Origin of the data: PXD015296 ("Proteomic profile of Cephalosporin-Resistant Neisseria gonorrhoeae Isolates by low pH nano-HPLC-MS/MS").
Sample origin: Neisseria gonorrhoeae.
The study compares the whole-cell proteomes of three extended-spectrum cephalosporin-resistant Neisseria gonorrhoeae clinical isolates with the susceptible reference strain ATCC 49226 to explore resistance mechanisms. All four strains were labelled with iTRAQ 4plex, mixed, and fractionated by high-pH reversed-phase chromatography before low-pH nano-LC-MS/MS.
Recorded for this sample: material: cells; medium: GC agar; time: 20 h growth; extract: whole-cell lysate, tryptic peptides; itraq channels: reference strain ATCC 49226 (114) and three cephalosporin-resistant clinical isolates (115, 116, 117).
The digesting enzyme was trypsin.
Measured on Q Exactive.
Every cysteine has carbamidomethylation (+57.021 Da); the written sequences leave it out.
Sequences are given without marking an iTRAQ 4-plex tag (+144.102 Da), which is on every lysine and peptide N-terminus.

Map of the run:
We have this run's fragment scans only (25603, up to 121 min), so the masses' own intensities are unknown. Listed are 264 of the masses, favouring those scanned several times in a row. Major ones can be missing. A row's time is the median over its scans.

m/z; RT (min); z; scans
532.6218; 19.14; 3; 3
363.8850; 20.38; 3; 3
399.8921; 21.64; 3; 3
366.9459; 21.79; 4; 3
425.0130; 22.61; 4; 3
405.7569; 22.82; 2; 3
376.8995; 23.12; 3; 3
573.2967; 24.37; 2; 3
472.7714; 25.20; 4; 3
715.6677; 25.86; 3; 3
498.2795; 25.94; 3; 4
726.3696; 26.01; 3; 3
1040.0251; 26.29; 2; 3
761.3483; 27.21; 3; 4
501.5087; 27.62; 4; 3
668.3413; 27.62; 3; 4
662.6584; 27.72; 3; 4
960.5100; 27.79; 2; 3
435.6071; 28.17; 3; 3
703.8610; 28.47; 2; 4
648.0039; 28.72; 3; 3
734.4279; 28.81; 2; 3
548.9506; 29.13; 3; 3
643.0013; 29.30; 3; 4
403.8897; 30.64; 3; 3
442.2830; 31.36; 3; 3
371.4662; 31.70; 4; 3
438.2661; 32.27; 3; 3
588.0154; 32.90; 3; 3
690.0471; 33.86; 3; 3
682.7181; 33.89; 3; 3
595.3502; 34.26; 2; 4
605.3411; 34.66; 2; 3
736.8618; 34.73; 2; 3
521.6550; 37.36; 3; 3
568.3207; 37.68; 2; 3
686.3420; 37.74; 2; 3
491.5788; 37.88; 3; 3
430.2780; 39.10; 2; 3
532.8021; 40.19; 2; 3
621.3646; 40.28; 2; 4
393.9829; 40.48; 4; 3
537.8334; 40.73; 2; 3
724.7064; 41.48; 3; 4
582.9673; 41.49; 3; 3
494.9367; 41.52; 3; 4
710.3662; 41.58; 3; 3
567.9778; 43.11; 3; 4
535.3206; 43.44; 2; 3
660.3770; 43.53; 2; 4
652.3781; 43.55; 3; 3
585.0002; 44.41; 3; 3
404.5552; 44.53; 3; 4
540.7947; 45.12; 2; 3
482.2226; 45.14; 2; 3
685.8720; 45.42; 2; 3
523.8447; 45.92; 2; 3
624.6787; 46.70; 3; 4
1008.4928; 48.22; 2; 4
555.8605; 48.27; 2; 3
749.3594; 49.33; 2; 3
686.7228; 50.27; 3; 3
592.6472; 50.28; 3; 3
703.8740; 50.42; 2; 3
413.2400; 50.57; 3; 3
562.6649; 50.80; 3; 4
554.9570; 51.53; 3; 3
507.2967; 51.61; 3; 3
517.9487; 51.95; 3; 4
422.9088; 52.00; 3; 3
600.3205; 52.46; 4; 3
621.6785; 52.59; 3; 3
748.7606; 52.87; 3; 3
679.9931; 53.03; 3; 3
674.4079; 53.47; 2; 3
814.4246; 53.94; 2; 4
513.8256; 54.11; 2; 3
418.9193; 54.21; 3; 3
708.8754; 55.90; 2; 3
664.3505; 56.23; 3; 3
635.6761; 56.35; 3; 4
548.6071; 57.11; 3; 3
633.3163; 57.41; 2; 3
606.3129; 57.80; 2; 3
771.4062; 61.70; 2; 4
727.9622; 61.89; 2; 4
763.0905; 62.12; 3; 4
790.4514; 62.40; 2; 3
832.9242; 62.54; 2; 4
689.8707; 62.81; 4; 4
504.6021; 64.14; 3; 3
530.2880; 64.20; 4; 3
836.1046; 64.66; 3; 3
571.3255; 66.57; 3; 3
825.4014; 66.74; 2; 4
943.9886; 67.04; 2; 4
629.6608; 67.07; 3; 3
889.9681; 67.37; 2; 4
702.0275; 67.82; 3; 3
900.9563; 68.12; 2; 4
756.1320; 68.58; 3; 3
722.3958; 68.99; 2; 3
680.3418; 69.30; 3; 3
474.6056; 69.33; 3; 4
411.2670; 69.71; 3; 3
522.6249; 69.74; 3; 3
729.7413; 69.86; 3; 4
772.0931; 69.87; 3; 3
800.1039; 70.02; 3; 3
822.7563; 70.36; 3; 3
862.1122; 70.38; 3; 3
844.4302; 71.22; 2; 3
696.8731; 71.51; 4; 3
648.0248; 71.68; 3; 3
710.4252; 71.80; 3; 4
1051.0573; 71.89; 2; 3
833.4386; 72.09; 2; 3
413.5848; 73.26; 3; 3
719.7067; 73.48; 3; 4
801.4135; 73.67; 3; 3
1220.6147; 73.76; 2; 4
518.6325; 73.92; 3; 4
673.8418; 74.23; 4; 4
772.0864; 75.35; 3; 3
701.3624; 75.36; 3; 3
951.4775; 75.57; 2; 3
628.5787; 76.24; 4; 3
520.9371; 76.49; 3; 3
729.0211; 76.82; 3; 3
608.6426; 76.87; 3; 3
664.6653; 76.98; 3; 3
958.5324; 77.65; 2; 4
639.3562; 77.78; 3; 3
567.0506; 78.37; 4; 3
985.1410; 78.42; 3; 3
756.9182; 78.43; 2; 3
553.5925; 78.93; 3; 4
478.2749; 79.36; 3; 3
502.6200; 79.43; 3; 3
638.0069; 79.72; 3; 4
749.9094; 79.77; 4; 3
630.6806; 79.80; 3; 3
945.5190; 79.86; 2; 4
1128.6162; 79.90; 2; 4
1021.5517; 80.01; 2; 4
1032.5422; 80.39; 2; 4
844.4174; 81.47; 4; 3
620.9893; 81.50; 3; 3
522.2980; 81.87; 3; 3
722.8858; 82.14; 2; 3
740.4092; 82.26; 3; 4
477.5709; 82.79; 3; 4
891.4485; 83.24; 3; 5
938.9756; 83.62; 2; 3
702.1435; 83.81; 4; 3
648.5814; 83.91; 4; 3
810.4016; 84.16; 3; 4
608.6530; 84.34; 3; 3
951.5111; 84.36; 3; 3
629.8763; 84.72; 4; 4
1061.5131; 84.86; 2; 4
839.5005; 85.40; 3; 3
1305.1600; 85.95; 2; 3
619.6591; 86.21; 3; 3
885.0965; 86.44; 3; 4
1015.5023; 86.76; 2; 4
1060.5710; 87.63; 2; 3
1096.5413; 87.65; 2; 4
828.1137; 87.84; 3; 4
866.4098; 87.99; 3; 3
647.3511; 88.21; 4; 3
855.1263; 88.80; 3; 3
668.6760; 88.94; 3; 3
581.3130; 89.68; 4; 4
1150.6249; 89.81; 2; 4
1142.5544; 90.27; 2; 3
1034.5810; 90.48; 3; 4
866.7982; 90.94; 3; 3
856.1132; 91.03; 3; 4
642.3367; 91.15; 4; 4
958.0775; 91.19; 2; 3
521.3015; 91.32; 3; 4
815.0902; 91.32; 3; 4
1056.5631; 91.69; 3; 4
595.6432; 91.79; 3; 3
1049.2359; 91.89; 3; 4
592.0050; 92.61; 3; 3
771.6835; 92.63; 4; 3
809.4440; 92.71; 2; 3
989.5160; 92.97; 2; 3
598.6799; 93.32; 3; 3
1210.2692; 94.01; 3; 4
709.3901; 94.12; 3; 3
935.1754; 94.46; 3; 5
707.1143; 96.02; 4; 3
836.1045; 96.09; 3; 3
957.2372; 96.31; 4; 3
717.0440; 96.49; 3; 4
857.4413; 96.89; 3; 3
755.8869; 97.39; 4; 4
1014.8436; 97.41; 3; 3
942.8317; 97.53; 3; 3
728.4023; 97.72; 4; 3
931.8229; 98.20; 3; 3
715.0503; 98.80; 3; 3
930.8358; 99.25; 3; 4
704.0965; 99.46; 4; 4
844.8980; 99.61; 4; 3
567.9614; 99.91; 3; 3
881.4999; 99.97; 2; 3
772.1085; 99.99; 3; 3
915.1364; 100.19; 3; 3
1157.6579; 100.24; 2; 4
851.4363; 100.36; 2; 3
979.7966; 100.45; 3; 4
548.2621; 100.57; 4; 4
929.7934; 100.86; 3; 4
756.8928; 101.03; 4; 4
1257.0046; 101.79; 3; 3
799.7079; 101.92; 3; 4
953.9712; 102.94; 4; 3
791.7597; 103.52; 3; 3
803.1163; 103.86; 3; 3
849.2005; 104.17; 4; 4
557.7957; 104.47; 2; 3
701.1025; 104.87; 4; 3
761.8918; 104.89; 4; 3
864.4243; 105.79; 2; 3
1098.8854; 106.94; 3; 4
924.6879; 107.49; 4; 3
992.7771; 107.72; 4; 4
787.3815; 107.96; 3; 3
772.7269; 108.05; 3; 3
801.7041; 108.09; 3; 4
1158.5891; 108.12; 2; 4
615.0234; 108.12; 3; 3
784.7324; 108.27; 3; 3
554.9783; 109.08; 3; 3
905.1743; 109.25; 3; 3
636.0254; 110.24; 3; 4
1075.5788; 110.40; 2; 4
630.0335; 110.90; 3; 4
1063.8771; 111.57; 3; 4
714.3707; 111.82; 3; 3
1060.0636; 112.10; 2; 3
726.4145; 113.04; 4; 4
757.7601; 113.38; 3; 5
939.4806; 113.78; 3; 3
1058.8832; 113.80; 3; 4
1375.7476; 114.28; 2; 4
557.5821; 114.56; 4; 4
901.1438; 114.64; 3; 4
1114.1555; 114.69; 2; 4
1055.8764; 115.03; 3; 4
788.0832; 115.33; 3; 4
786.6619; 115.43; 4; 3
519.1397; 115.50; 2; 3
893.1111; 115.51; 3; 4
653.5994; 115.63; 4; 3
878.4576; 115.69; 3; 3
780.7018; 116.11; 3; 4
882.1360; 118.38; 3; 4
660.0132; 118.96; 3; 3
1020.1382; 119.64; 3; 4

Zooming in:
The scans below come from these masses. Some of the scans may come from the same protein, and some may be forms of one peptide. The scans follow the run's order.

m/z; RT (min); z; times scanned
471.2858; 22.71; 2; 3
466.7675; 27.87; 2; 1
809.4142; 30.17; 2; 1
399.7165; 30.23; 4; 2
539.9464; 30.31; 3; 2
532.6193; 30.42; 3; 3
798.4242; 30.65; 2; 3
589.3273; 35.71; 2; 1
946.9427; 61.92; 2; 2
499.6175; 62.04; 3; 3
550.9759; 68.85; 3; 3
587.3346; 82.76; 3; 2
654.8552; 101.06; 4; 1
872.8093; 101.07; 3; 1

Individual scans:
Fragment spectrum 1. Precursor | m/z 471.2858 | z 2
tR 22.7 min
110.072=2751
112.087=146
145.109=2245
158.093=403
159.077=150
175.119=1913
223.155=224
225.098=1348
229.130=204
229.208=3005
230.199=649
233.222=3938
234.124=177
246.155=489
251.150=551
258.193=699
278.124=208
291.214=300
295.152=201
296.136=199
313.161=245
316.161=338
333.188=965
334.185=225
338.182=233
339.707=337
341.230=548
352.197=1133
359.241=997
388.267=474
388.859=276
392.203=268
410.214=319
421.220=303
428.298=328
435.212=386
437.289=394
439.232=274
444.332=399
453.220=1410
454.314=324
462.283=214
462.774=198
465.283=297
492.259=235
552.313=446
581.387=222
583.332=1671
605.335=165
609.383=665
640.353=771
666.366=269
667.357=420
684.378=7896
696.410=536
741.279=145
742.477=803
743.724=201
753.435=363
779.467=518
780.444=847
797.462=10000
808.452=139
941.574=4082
Leading candidate: ITIHSAR
Confidence: fairly confident, 95%
From: Small ribosomal subunit protein uS3 (rpsC, Q5F5T3)
Ions assigned:
- 110.072: immonium H
- 112.087: immonium R-NH3
- 145.109: intact tag
- 158.093: y1-NH3
- 159.077: int. SA
- 175.119: y1
- 223.155: int. IH-CO
- 225.098: int. HS
- 229.130: y2-NH3
- 230.199: a1
- 246.155: y2
- 251.150: int. IH
- 258.193: b1
- 278.124: int. HSA-H2O
- 296.136: int. HSA
- 316.161: y3-NH3
- 333.188: y3
- 334.185: int. TIH-H2O
- 338.182: int. IHS
- 339.707: b5-H2O++
- 341.230: b2-H2O
- 352.197: int. TIH
- 359.241: b2
- 439.232: int. TIHS
- 444.332: a3
- 453.220: y4-NH3
- 454.314: b3-H2O
- 462.283: p-H2O++
- 462.774: p-NH3++
- 581.387: a4
- 583.332: y5
- 609.383: b4
- 666.366: y6-H2O
- 667.357: y6-NH3
- 684.378: y6
- 696.410: b5

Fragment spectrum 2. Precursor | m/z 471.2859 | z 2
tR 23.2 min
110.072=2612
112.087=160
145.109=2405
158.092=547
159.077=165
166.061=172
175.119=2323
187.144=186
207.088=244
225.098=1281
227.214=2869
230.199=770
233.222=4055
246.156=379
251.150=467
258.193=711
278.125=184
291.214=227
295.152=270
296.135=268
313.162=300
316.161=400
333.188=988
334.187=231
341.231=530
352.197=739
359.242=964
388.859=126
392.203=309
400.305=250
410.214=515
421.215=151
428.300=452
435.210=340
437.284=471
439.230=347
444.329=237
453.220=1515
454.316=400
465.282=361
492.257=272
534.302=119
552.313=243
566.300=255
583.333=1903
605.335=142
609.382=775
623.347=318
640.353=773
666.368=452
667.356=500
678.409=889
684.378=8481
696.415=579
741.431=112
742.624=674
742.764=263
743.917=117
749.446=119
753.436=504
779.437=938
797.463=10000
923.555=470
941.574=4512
Same precursor as scan 1. The peaks in common include scan 1's b2, b4, b5, y1, y2, y3, y5 and y6.
Leading candidate: ITIHSAR
Confidence: fairly confident, 95%
From: Small ribosomal subunit protein uS3 (rpsC, Q5F5T3)
Ions assigned:
- 110.072: immonium H
- 112.087: immonium R-NH3
- 145.109: intact tag
- 158.092: y1-NH3
- 159.077: int. SA
- 175.119: y1
- 207.088: int. HS-H2O
- 225.098: int. HS
- 230.199: a1
- 246.156: y2
- 251.150: int. IH
- 258.193: b1
- 278.125: int. HSA-H2O
- 296.135: int. HSA
- 316.161: y3-NH3
- 333.188: y3
- 334.187: int. TIH-H2O
- 341.231: b2-H2O
- 352.197: int. TIH
- 359.242: b2
- 439.230: int. TIHS
- 444.329: a3
- 453.220: y4-NH3
- 454.316: b3-H2O
- 566.300: y5-NH3
- 583.333: y5
- 609.382: b4
- 666.368: y6-H2O
- 667.356: y6-NH3
- 678.409: b5-H2O
- 684.378: y6
- 696.415: b5
- 749.446: b6-H2O

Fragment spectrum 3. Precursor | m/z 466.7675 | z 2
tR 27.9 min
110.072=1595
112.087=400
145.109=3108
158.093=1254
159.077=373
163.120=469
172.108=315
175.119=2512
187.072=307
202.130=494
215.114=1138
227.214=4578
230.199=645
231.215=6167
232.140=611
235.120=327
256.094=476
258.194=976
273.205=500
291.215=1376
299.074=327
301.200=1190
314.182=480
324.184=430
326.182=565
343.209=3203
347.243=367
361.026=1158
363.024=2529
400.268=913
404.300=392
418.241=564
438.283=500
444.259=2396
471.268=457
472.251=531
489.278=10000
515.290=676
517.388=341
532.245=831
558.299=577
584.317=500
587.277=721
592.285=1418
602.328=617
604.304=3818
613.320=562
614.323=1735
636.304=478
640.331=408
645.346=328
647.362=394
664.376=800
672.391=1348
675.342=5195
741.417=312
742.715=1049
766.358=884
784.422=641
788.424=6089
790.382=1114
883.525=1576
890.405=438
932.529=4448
Leading candidate: LAN[+0.9840]ASVGR
Confidence: confident, 99%
From: Small ribosomal subunit protein uS3 (rpsC, Q5F5T3)
Ions assigned:
- 112.087: immonium R-NH3
- 145.109: intact tag
- 158.093: y1-NH3
- 175.119: y1
- 215.114: y2-NH3
- 230.199: a1
- 232.140: y2
- 258.194: b1
- 314.182: y3-NH3
- 418.241: y4
- 444.259: b3
- 471.268: y5-H2O
- 472.251: y5-NH3
- 489.278: y5
- 515.290: b4
- 584.317: b5-H2O
- 587.277: y6-NH3
- 602.328: b5
- 604.304: y6
- 675.342: y7
- 932.529: p

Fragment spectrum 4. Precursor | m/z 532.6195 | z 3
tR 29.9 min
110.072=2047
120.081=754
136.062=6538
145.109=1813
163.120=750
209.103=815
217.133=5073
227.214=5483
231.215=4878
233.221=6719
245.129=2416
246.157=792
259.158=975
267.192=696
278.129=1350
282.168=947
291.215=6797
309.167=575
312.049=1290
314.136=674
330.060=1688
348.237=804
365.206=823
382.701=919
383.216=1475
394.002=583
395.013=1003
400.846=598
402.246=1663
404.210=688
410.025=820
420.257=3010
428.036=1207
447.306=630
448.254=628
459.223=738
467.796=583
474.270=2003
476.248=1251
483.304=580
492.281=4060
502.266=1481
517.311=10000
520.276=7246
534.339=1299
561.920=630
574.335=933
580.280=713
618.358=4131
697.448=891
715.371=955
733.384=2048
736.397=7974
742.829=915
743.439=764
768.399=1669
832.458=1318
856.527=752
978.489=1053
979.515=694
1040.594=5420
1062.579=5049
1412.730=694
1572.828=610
Leading candidate: HTHPFVDTPEK
Confidence: confident, 99%
From: Putative phosphoenolpyruvate synthase regulatory protein (NGO_0202, Q5FA32)
Ions assigned:
- 110.072: immonium H
- 120.081: immonium F
- 145.109: intact tag
- 259.158: y3++
- 282.168: b1
- 291.215: y1
- 309.167: b4++
- 314.136: int. DTP
- 365.206: b2-H2O
- 382.701: b5++
- 383.216: b2
- 402.246: y2-H2O
- 420.257: y2
- 459.223: int. PFVD
- 492.281: a3
- 502.266: b3-H2O
- 517.311: y3
- 520.276: b3
- 618.358: y4
- 715.371: y5-H2O
- 733.384: y5
- 832.458: y6
- 978.489: b7
- 979.515: y7

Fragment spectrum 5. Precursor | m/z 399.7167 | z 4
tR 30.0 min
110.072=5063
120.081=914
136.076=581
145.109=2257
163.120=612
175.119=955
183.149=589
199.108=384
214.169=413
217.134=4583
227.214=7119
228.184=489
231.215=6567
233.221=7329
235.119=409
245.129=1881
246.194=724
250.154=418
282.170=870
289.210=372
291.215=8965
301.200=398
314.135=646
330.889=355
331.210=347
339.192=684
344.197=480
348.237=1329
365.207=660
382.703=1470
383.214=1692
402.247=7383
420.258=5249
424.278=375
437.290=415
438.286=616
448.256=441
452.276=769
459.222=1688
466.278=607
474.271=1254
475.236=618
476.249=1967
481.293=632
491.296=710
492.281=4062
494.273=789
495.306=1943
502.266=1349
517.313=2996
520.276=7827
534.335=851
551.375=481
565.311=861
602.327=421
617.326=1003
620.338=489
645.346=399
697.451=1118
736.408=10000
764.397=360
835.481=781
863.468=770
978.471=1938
The same neutral mass as scan 4, at another charge and at about the same time. Recurring here: that scan's b1, b2, b3, b5++, y1, y2 and y3.
Leading candidate: HTHPFVDTPEK
Confidence: confident, 99%
From: Putative phosphoenolpyruvate synthase regulatory protein (NGO_0202, Q5FA32)
Ions assigned:
- 110.072: immonium H
- 120.081: immonium F
- 145.109: intact tag
- 199.108: int. TP
- 217.134: int. PF-CO
- 235.119: int. HP
- 245.129: int. PF
- 250.154: y3-H2O++
- 282.170: b1
- 291.215: y1
- 314.135: int. DTP
- 344.197: int. PFV
- 365.207: b2-H2O
- 382.703: b5++
- 383.214: b2
- 402.247: y2-H2O
- 420.258: y2
- 459.222: int. PFVD
- 492.281: a3
- 502.266: b3-H2O
- 517.313: y3
- 520.276: b3
- 617.326: b4
- 736.408: a5
- 764.397: b5
- 863.468: b6

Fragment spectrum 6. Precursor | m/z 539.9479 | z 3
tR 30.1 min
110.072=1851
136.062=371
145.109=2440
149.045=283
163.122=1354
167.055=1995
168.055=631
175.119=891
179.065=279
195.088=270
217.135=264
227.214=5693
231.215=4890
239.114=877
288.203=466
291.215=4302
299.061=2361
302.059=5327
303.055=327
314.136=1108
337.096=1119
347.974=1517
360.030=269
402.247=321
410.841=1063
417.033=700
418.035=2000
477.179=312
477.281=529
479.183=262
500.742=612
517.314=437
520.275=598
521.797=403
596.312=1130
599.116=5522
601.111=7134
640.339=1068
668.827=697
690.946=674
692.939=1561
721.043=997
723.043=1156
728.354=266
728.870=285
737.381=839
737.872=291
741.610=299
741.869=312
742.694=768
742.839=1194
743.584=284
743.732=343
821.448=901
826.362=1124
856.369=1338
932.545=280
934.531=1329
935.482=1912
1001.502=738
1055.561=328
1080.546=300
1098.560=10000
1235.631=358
Relative to scan 5, this peptide measures about 21.98 Da heavier. Shared peaks include scan 5's b3, y1 and y3.
Leading candidate: HTHPFVDTPEK with a sodium ion in place of a proton (+21.982 Da) (unlocalised)
Confidence: fairly confident, 90%
From: Putative phosphoenolpyruvate synthase regulatory protein (NGO_0202, Q5FA32)
Ions assigned:
- 110.072: immonium H
- 145.109: intact tag
- 291.215: y1
- 402.247: y2-H2O
- 500.742: b7++
- 517.314: y3
- 520.275: b3
- 668.827: y10++
- 1001.502: y7
- 1080.546: y8-H2O
- 1098.560: y8
- 1235.631: y9

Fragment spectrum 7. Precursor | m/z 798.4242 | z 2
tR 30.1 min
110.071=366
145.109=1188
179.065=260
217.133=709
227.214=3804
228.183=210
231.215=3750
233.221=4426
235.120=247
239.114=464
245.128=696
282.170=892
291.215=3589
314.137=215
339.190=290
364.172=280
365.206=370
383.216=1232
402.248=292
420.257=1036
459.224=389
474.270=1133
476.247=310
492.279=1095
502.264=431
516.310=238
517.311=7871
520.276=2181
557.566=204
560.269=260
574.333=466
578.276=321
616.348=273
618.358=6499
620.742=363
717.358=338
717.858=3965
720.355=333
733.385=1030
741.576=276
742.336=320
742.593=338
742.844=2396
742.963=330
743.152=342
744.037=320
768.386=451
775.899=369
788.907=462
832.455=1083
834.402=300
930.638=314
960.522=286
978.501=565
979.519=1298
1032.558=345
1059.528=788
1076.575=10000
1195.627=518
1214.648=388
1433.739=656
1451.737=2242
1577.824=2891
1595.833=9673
The same neutral mass as scan 4, in a different charge state and at about the same time. The peaks in common include scan 4's b7, y1, y2, y3, y4, y5, y6 and y7.
Leading candidate: HTHPFVDTPEK
Confidence: confident, 99%
From: Putative phosphoenolpyruvate synthase regulatory protein (NGO_0202, Q5FA32)
Ions assigned:
- 110.071: immonium H
- 145.109: intact tag
- 217.133: int. PF-CO
- 235.120: int. HP
- 239.114: int. TH
- 245.128: int. PF
- 282.170: b1
- 291.215: y1
- 314.137: int. DTP
- 365.206: b2-H2O
- 383.216: b2
- 402.248: y2-H2O
- 420.257: y2
- 459.224: int. PFVD
- 492.279: a3
- 502.264: b3-H2O
- 517.311: y3
- 520.276: b3
- 560.269: int. PFVDT
- 618.358: y4
- 733.385: y5
- 832.455: y6
- 978.501: b7
- 979.519: y7
- 1076.575: y8
- 1195.627: y9-H2O
- 1595.833: p

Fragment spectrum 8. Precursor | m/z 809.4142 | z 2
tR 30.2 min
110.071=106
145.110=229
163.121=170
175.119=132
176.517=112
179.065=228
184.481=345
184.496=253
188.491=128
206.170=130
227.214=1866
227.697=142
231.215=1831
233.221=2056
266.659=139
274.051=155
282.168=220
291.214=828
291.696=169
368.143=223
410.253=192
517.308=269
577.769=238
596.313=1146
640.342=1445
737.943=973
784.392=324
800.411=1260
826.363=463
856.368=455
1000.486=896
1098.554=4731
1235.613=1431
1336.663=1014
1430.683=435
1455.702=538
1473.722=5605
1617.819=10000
The same neutral mass as scan 6, in a different charge state and at about the same time. Shared peaks include that scan's y1, y3, y8 and y9.
Leading candidate: HTHPFVDTPEK with a sodium ion in place of a proton (+21.982 Da); the site is not settled
Confidence: fairly confident, 90%
From: Putative phosphoenolpyruvate synthase regulatory protein (NGO_0202, Q5FA32)
Ions assigned:
- 110.071: immonium H
- 145.110: intact tag
- 282.168: b1
- 291.214: y1
- 517.308: y3
- 800.411: p-H2O++
- 1098.554: y8
- 1235.613: y9
- 1336.663: y10
- 1617.819: p

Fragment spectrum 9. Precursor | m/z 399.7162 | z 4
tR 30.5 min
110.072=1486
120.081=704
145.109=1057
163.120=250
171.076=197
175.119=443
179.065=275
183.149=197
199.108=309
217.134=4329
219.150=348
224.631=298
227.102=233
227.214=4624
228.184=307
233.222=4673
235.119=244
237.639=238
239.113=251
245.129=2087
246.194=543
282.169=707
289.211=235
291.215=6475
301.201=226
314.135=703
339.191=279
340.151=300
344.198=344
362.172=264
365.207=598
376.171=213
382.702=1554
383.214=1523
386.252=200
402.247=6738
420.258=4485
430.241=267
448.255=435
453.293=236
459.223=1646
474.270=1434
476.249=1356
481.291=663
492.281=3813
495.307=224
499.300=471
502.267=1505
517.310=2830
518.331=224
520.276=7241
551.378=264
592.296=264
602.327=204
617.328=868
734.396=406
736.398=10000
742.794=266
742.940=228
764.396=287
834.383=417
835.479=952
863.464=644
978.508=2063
Same neutral mass as scan 4, at another charge. The peaks in common include that scan's b1, b2, b3, b5++, y1, y2 and y3.
Leading candidate: HTHPFVDTPEK
Confidence: confident, 99%
From: Putative phosphoenolpyruvate synthase regulatory protein (NGO_0202, Q5FA32)
Ions assigned:
- 110.072: immonium H
- 120.081: immonium F
- 145.109: intact tag
- 199.108: int. TP
- 217.134: int. PF-CO
- 227.102: int. PE
- 235.119: int. HP
- 239.113: int. TH
- 245.129: int. PF
- 282.169: b1
- 291.215: y1
- 314.135: int. DTP
- 344.198: int. PFV
- 362.172: int. FVD
- 365.207: b2-H2O
- 382.702: b5++
- 383.214: b2
- 402.247: y2-H2O
- 420.258: y2
- 459.223: int. PFVD
- 492.281: a3
- 499.300: y3-H2O
- 502.267: b3-H2O
- 517.310: y3
- 520.276: b3
- 617.328: b4
- 736.398: a5
- 764.396: b5
- 863.464: b6

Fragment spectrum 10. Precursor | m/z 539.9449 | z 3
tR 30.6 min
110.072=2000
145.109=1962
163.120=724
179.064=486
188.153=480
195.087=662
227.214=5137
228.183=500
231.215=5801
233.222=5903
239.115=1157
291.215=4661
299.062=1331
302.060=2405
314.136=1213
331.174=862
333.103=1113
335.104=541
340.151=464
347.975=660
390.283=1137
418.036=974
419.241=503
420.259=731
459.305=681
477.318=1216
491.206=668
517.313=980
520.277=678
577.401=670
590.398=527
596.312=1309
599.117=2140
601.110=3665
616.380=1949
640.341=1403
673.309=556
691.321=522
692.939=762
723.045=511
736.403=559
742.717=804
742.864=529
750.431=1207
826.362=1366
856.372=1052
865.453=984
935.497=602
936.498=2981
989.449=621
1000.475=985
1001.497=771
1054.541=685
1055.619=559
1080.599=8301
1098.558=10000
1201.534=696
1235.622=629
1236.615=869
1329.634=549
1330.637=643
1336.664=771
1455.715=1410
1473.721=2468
Same neutral mass as scan 8, at another charge and at about the same time. The peaks in common include scan 8's y1, y3, y8, y9 and y10.
Leading candidate: HTHPFVDTPEK + a sodium ion in place of a proton (+21.982 Da) (site open)
Confidence: fairly confident, 90%
From: Putative phosphoenolpyruvate synthase regulatory protein (NGO_0202, Q5FA32)
Ions assigned:
- 110.072: immonium H
- 145.109: intact tag
- 291.215: y1
- 420.259: y2
- 517.313: y3
- 520.277: b3
- 1000.475: b7
- 1001.497: y7
- 1098.558: y8
- 1235.622: y9
- 1236.615: y9 iso1
- 1336.664: y10

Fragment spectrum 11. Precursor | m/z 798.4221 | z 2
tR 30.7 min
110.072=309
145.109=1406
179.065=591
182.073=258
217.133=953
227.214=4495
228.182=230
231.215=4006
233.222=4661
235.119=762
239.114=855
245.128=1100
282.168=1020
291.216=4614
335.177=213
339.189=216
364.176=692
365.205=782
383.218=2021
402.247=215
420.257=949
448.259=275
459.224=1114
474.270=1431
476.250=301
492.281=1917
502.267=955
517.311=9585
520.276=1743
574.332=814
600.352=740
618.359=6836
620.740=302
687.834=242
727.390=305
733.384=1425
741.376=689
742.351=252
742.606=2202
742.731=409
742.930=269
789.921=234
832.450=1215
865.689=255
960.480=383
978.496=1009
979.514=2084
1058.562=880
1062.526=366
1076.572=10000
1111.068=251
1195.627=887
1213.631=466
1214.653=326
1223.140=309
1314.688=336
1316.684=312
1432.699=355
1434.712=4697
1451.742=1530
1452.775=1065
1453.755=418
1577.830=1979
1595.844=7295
The same precursor as scan 7. Recurring here: that scan's y1, y2, y3, y4, y5, y6, y7 and y8.
Leading candidate: HTHPFVDTPEK
Confidence: confident, 99%
From: Putative phosphoenolpyruvate synthase regulatory protein (NGO_0202, Q5FA32)
Ions assigned:
- 110.072: immonium H
- 145.109: intact tag
- 217.133: int. PF-CO
- 235.119: int. HP
- 239.114: int. TH
- 245.128: int. PF
- 282.168: b1
- 291.216: y1
- 365.205: b2-H2O
- 383.218: b2
- 402.247: y2-H2O
- 420.257: y2
- 459.224: int. PFVD
- 492.281: a3
- 502.267: b3-H2O
- 517.311: y3
- 520.276: b3
- 600.352: y4-H2O
- 618.359: y4
- 733.384: y5
- 789.921: p-NH3++
- 832.450: y6
- 960.480: b7-H2O
- 978.496: b7
- 979.514: y7
- 1058.562: y8-H2O
- 1076.572: y8
- 1195.627: y9-H2O
- 1213.631: y9
- 1314.688: y10
- 1595.844: p

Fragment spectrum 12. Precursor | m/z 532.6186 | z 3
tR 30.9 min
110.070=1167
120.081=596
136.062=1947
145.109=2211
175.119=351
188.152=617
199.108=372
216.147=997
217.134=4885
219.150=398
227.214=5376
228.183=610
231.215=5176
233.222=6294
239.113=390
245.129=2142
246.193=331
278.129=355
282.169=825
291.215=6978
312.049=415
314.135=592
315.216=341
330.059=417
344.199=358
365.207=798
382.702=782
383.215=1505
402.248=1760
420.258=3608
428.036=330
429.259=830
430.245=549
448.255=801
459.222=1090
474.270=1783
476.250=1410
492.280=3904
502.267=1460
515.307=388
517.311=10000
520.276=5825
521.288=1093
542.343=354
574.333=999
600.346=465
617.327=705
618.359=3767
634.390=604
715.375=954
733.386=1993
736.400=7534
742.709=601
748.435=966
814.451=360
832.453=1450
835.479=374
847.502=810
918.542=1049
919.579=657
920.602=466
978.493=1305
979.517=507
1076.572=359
The same neutral mass as scan 7, at another charge. The peaks in common include scan 7's y1, y2, y3, y4, y5, y6, y7 and y8.
Leading candidate: HTHPFVDTPEK
Confidence: confident, 99%
From: Putative phosphoenolpyruvate synthase regulatory protein (NGO_0202, Q5FA32)
Ions assigned:
- 110.070: immonium H
- 120.081: immonium F
- 145.109: intact tag
- 199.108: int. TP
- 217.134: int. PF-CO
- 239.113: int. TH
- 245.129: int. PF
- 282.169: b1
- 291.215: y1
- 314.135: int. DTP
- 344.199: int. PFV
- 365.207: b2-H2O
- 382.702: b5++
- 383.215: b2
- 402.248: y2-H2O
- 420.258: y2
- 459.222: int. PFVD
- 492.280: a3
- 502.267: b3-H2O
- 517.311: y3
- 520.276: b3
- 600.346: y4-H2O
- 617.327: b4
- 618.359: y4
- 715.375: y5-H2O
- 733.386: y5
- 814.451: y6-H2O
- 832.453: y6
- 978.493: b7
- 979.517: y7
- 1076.572: y8

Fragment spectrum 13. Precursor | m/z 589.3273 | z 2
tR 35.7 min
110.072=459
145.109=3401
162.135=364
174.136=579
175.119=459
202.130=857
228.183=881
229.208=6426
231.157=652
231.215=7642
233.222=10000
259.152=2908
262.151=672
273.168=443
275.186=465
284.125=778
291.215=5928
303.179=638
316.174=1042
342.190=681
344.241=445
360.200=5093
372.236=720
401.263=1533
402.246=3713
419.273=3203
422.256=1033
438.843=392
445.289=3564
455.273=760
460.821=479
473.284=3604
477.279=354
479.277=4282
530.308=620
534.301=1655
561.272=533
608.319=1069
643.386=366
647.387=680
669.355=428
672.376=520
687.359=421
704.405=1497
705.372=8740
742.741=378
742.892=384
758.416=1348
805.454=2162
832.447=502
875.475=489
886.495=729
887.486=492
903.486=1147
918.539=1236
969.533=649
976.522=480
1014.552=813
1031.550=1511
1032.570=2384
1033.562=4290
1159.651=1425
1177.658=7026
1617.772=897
Leading candidate: GTGLPEGMK
Confidence: confident, 99%
From: Phenylalanine--tRNA ligase beta subunit (pheT, Q5F9T6)
Ions assigned:
- 145.109: intact tag
- 174.136: a1
- 202.130: b1
- 275.186: a2
- 284.125: int. PEG
- 291.215: y1
- 303.179: b2
- 342.190: b3-H2O
- 360.200: b3
- 422.256: y2
- 445.289: a4
- 455.273: b4-H2O
- 473.284: b4
- 479.277: y3
- 608.319: y4
- 687.359: y5-H2O
- 705.372: y5
- 875.475: y7
- 976.522: y8
Likely interfering peptide: NLTGLDQK, charge 2, m/z 588.85; its peaks: b2 372.236, y2 419.273, b4 530.308, y3 534.301, b5 643.386, y4 647.387, y5 704.405, b6 758.416, y6 805.454, y7 918.539

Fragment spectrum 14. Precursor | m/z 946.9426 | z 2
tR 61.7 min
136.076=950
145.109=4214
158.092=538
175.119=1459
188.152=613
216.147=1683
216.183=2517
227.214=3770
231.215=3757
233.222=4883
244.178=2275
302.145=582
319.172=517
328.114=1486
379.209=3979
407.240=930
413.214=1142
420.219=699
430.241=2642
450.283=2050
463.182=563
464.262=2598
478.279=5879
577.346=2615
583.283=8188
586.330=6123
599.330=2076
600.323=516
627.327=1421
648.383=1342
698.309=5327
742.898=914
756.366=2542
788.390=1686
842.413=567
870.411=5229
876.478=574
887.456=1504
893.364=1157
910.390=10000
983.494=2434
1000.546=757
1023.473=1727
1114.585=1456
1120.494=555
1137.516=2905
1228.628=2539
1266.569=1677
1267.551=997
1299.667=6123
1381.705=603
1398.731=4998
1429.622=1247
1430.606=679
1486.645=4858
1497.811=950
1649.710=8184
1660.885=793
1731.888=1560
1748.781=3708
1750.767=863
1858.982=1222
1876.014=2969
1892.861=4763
Leading candidate: VYGYENIPDDYTSGR
Confidence: confident, 99%
From: Phenylalanine--tRNA ligase beta subunit (pheT, Q5F9T6)
Ions assigned:
- 136.076: immonium Y
- 145.109: intact tag
- 158.092: y1-NH3
- 175.119: y1
- 216.183: a1
- 244.178: b1
- 302.145: y3-NH3
- 319.172: y3
- 328.114: int. PDD
- 407.240: b2
- 420.219: y4
- 464.262: b3
- 583.283: y5
- 599.330: a4
- 627.327: b4
- 698.309: y6
- 756.366: b5
- 842.413: a6
- 870.411: b6
- 893.364: y8-NH3
- 910.390: y8
- 983.494: b7
- 1023.473: y9
- 1120.494: y10-NH3
- 1137.516: y10
- 1266.569: y11
- 1429.622: y12
- 1486.645: y13
- 1649.710: y14

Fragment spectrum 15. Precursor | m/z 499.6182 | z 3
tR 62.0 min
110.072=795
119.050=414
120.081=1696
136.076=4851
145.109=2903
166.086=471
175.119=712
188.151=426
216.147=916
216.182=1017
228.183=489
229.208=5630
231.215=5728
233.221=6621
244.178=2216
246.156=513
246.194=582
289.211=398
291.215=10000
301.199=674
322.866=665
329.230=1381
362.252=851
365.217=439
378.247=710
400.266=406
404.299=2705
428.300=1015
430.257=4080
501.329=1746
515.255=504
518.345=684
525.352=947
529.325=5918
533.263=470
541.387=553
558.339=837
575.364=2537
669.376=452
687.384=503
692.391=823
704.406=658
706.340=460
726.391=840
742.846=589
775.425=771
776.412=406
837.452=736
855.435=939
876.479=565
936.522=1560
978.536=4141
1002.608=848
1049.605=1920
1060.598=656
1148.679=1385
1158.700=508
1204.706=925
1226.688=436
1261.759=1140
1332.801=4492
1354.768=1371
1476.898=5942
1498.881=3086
Leading candidate: VWVYTEGNIK
Confidence: confident, 99%
From: Small ribosomal subunit protein uS3 (rpsC, Q5F5T3)
Ions assigned:
- 136.076: immonium Y
- 145.109: intact tag
- 216.182: a1
- 244.178: b1
- 291.215: y1
- 404.299: y2
- 430.257: b2
- 501.329: a3
- 518.345: y3
- 529.325: b3
- 558.339: y4-NH3
- 575.364: y4
- 687.384: y5-NH3
- 692.391: b4
- 704.406: y5
- 775.425: b5-H2O

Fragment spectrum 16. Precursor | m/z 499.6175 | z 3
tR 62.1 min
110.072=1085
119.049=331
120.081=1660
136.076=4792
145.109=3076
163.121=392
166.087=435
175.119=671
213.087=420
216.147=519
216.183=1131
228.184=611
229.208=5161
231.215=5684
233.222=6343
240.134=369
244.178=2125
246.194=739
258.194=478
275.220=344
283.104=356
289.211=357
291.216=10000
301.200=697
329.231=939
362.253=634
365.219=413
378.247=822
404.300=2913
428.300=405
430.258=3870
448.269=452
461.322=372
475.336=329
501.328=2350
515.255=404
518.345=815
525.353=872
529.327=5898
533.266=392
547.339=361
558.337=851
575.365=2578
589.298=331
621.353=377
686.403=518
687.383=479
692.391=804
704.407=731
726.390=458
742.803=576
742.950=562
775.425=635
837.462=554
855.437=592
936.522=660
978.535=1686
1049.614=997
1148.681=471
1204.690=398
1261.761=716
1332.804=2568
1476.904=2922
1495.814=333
The same precursor as scan 15 and at about the same time. The peaks in common include scan 15's b2, b3, b4, y1, y2, y3, y4 and y5.
Leading candidate: VWVYTEGNIK
Confidence: confident, 99%
From: Small ribosomal subunit protein uS3 (rpsC, Q5F5T3)
Ions assigned:
- 136.076: immonium Y
- 145.109: intact tag
- 216.183: a1
- 244.178: b1
- 291.216: y1
- 404.300: y2
- 430.258: b2
- 501.328: a3
- 518.345: y3
- 529.327: b3
- 558.337: y4-NH3
- 575.365: y4
- 686.403: y5-H2O
- 687.383: y5-NH3
- 692.391: b4
- 704.407: y5
- 775.425: b5-H2O

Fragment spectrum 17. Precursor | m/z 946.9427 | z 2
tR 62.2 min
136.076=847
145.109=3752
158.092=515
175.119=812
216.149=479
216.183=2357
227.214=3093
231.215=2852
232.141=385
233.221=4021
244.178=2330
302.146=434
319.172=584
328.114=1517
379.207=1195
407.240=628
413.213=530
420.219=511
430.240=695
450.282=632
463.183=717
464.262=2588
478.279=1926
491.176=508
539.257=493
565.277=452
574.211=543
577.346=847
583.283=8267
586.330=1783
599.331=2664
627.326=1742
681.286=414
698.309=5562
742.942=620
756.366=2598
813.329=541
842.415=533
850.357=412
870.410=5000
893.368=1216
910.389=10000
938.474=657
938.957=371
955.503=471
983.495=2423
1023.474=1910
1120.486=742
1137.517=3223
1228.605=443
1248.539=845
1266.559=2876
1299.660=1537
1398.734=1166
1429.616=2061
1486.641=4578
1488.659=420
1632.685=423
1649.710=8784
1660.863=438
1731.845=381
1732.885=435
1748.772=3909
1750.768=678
Same precursor as scan 14. The peaks in common include that scan's y6, y8, y9, y10, y11, y12, y13 and y14.
Leading candidate: VYGYENIPDDYTSGR
Confidence: confident, 99%
From: Phenylalanine--tRNA ligase beta subunit (pheT, Q5F9T6)
Ions assigned:
- 136.076: immonium Y
- 145.109: intact tag
- 158.092: y1-NH3
- 175.119: y1
- 216.183: a1
- 232.141: y2
- 244.178: b1
- 302.146: y3-NH3
- 319.172: y3
- 328.114: int. PDD
- 407.240: b2
- 420.219: y4
- 464.262: b3
- 491.176: int. PDDY
- 565.277: y5-H2O
- 583.283: y5
- 599.331: a4
- 627.326: b4
- 681.286: y6-NH3
- 698.309: y6
- 756.366: b5
- 813.329: y7
- 842.415: a6
- 870.410: b6
- 893.368: y8-NH3
- 910.389: y8
- 955.503: a7
- 983.495: b7
- 1023.474: y9
- 1120.486: y10-NH3
- 1137.517: y10
- 1248.539: y11-H2O
- 1266.559: y11
- 1429.616: y12
- 1486.641: y13
- 1632.685: y14-NH3
- 1649.710: y14

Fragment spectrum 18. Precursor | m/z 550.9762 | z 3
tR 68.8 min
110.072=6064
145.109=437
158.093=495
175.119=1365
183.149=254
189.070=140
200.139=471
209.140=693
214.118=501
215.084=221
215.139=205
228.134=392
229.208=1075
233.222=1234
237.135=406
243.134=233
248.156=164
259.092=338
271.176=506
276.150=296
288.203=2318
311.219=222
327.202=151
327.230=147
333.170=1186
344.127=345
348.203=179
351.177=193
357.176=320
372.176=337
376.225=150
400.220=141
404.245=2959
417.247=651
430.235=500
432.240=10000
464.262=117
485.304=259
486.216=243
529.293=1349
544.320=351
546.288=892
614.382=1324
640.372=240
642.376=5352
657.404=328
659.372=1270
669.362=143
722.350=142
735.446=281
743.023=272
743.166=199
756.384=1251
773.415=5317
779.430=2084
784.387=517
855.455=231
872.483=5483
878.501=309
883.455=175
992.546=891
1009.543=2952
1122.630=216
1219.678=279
Leading candidate: MGVPIHVNIEEIR
Confidence: confident, 99%
From: Small ribosomal subunit protein uS3 (rpsC, Q5F5T3)
Ions assigned:
- 110.072: immonium H
- 145.109: intact tag
- 158.093: y1-NH3
- 175.119: y1
- 200.139: int. NI-CO
- 209.140: int. HV-CO
- 214.118: int. VN
- 215.139: int. IE-CO
- 228.134: int. NI
- 237.135: int. HV
- 243.134: int. IE
- 248.156: a1
- 259.092: int. EE
- 271.176: y2-NH3
- 276.150: b1
- 288.203: y2
- 327.202: int. VNI
- 333.170: b2
- 348.203: int. PIH
- 351.177: int. HVN
- 357.176: int. NIE
- 372.176: int. IEE
- 400.220: y3-NH3
- 404.245: a3
- 417.247: y3
- 432.240: b3
- 464.262: int. IHVN
- 486.216: int. NIEE
- 529.293: b4
- 546.288: y4
- 614.382: a5
- 642.376: b5
- 659.372: y5
- 756.384: y6-NH3
- 773.415: y6
- 779.430: b6
- 855.455: y7-NH3
- 872.483: y7
- 878.501: b7
- 992.546: b8
- 1009.543: y8
- 1122.630: y9
- 1219.678: y10

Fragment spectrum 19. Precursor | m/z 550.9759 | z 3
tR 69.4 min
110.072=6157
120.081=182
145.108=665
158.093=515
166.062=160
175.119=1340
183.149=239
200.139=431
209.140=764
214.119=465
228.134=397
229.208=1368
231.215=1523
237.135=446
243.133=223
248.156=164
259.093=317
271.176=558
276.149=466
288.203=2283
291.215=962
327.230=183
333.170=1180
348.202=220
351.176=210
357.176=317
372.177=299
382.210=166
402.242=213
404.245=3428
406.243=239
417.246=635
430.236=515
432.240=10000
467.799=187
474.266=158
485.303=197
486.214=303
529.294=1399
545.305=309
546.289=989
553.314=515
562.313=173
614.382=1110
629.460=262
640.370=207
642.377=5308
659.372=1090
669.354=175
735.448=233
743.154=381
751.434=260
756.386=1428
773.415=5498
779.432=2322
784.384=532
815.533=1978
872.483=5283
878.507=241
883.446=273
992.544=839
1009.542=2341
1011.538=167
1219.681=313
Same precursor as scan 18. Recurring here: that scan's y2, y3, y4, y5, y6, y7, y8 and y10.
Leading candidate: MGVPIHVNIEEIR
Confidence: confident, 99%
From: Small ribosomal subunit protein uS3 (rpsC, Q5F5T3)
Ions assigned:
- 110.072: immonium H
- 145.108: intact tag
- 158.093: y1-NH3
- 175.119: y1
- 200.139: int. NI-CO
- 209.140: int. HV-CO
- 214.119: int. VN
- 228.134: int. NI
- 237.135: int. HV
- 243.133: int. IE
- 248.156: a1
- 259.093: int. EE
- 271.176: y2-NH3
- 276.149: b1
- 288.203: y2
- 333.170: b2
- 348.202: int. PIH
- 351.176: int. HVN
- 357.176: int. NIE
- 372.177: int. IEE
- 404.245: a3
- 417.246: y3
- 432.240: b3
- 529.294: b4
- 545.305: p-NH3+++
- 546.289: y4
- 553.314: b9++
- 614.382: a5
- 642.377: b5
- 659.372: y5
- 756.386: y6-NH3
- 773.415: y6
- 779.432: b6
- 872.483: y7
- 878.507: b7
- 992.544: b8
- 1009.542: y8
- 1219.681: y10

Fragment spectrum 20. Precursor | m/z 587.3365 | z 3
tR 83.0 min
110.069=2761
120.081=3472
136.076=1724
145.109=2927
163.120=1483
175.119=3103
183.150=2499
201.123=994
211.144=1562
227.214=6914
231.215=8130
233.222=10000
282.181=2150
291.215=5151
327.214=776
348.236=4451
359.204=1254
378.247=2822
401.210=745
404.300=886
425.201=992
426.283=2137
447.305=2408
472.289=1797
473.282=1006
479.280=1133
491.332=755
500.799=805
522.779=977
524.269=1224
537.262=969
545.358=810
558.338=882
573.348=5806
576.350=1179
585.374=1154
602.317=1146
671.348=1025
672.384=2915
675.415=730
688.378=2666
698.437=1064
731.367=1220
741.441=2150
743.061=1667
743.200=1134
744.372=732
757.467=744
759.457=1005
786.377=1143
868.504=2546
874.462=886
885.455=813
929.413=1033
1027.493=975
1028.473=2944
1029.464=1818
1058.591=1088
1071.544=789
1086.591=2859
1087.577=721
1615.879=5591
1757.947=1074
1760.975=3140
Leading candidate: PIAFVSVVDDEIRR
Confidence: leaning, 75%
From: Putative phosphoenolpyruvate synthase regulatory protein (NGO_0202, Q5FA32), if the peptide is right
Ions assigned:
- 120.081: immonium F
- 145.109: intact tag
- 175.119: y1
- 426.283: b3
- 545.358: a4
- 573.348: b4
- 671.348: y5-NH3
- 688.378: y5
- 741.441: b6-H2O
- 759.457: b6
- 786.377: y6-NH3
- 885.455: y7-NH3
- 1071.544: y9-NH3

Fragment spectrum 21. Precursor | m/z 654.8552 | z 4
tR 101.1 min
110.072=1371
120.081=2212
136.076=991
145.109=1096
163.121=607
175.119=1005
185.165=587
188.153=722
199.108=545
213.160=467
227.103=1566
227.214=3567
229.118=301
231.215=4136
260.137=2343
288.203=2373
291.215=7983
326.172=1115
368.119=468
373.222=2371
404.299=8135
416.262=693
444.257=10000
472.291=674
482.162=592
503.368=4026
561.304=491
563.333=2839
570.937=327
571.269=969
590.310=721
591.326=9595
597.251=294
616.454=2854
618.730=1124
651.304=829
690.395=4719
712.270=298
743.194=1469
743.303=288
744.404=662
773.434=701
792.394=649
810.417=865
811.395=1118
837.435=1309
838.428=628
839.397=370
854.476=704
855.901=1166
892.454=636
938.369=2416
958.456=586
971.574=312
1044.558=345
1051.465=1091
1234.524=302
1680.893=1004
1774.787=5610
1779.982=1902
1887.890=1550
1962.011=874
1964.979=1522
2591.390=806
Leading candidate: DLAFVM[+15.9949]PEVMNHDDLLLVLK
Confidence: confident, 98%
From: Phenylalanine--tRNA ligase beta subunit (pheT, Q5F9T6)
Ions assigned:
- 110.072: immonium H
- 120.081: immonium F
- 145.109: intact tag
- 185.165: int. LV-CO
- 199.108: int. PE-CO
- 213.160: int. LV
- 227.103: int. PE
- 229.118: int. EV
- 260.137: b1
- 291.215: y1
- 326.172: int. PEV
- 368.119: int. HDD
- 373.222: b2
- 404.299: y2
- 416.262: a3
- 444.257: b3
- 482.162: int. NHDD
- 503.368: y3
- 563.333: a4
- 591.326: b4
- 616.454: y4
- 690.395: b5
- 773.434: b6-CH4SO
- 837.435: b6
- 1774.787: b14
- 1779.982: y14
- 1887.890: b15

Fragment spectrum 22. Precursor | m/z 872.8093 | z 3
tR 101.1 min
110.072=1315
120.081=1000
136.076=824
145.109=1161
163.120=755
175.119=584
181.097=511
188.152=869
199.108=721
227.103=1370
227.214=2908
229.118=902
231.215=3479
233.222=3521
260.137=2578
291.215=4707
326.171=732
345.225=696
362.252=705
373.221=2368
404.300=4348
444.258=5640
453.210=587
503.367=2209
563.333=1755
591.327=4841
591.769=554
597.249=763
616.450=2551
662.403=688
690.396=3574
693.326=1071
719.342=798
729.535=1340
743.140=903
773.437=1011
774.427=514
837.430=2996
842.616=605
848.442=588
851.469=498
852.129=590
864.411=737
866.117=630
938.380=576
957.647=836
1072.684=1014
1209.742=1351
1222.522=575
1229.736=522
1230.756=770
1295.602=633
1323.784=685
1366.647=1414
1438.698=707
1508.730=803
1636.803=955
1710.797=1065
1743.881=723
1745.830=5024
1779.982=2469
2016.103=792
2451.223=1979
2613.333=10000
Same neutral mass as scan 21, in a different charge state and at about the same time. Recurring here: that scan's b4, b5, b6, y1, y2, y3, y4 and y14.
Leading candidate: DLAFVM[+15.9949]PEVMNHDDLLLVLK
Confidence: confident, 99%
From: Phenylalanine--tRNA ligase beta subunit (pheT, Q5F9T6)
Ions assigned:
- 110.072: immonium H
- 120.081: immonium F
- 145.109: intact tag
- 199.108: int. PE-CO
- 227.103: int. PE
- 229.118: int. EV
- 260.137: b1
- 291.215: y1
- 326.171: int. PEV
- 345.225: a2
- 373.221: b2
- 404.300: y2
- 444.258: b3
- 503.367: y3
- 563.333: a4
- 591.327: b4
- 616.450: y4
- 662.403: a5
- 690.396: b5
- 729.535: y5
- 773.437: b6-CH4SO
- 837.430: b6
- 842.616: y6
- 851.469: p-CH4SO+++
- 957.647: y7
- 1072.684: y8
- 1209.742: y9
- 1323.784: y10
- 1710.797: b14-CH4SO
- 1779.982: y14

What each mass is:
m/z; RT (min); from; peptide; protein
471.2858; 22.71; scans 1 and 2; ITIHSAR; rpsC
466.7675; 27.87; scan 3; LAN[+0.9840]ASVGR; rpsC
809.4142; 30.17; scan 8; HTHPFVDTPEK, carrying a sodium ion in place of a proton (+21.982 Da) at an undetermined site; NGO_0202
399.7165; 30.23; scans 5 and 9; HTHPFVDTPEK; NGO_0202
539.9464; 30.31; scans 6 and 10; HTHPFVDTPEK plus a sodium ion in place of a proton (+21.982 Da), site not determined; NGO_0202
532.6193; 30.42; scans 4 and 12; HTHPFVDTPEK; NGO_0202
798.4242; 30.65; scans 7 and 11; HTHPFVDTPEK; NGO_0202
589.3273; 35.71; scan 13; GTGLPEGMK; pheT
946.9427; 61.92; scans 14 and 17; VYGYENIPDDYTSGR; pheT
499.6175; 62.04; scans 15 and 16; VWVYTEGNIK; rpsC
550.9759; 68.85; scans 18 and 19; MGVPIHVNIEEIR; rpsC
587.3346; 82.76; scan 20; PIAFVSVVDDEIRR (uncertain); NGO_0202, if the peptide is right
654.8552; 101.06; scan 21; DLAFVM[+15.9949]PEVMNHDDLLLVLK; pheT
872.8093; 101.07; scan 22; DLAFVM[+15.9949]PEVMNHDDLLLVLK; pheT

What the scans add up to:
- Scans 1, 2, 3, 15, 16, 18 and 19: 4 peptides of Small ribosomal subunit protein uS3 (rpsC, Q5F5T3). These scans cover residues 47-54, 66-72, 95-107 and 200-209 of its 230 residues.
- Scans 13, 14, 17, 21 and 22: 3 peptides of Phenylalanine--tRNA ligase beta subunit (pheT, Q5F9T6). These scans cover residues 467-481, 702-721 and 739-747 of its 787 residues.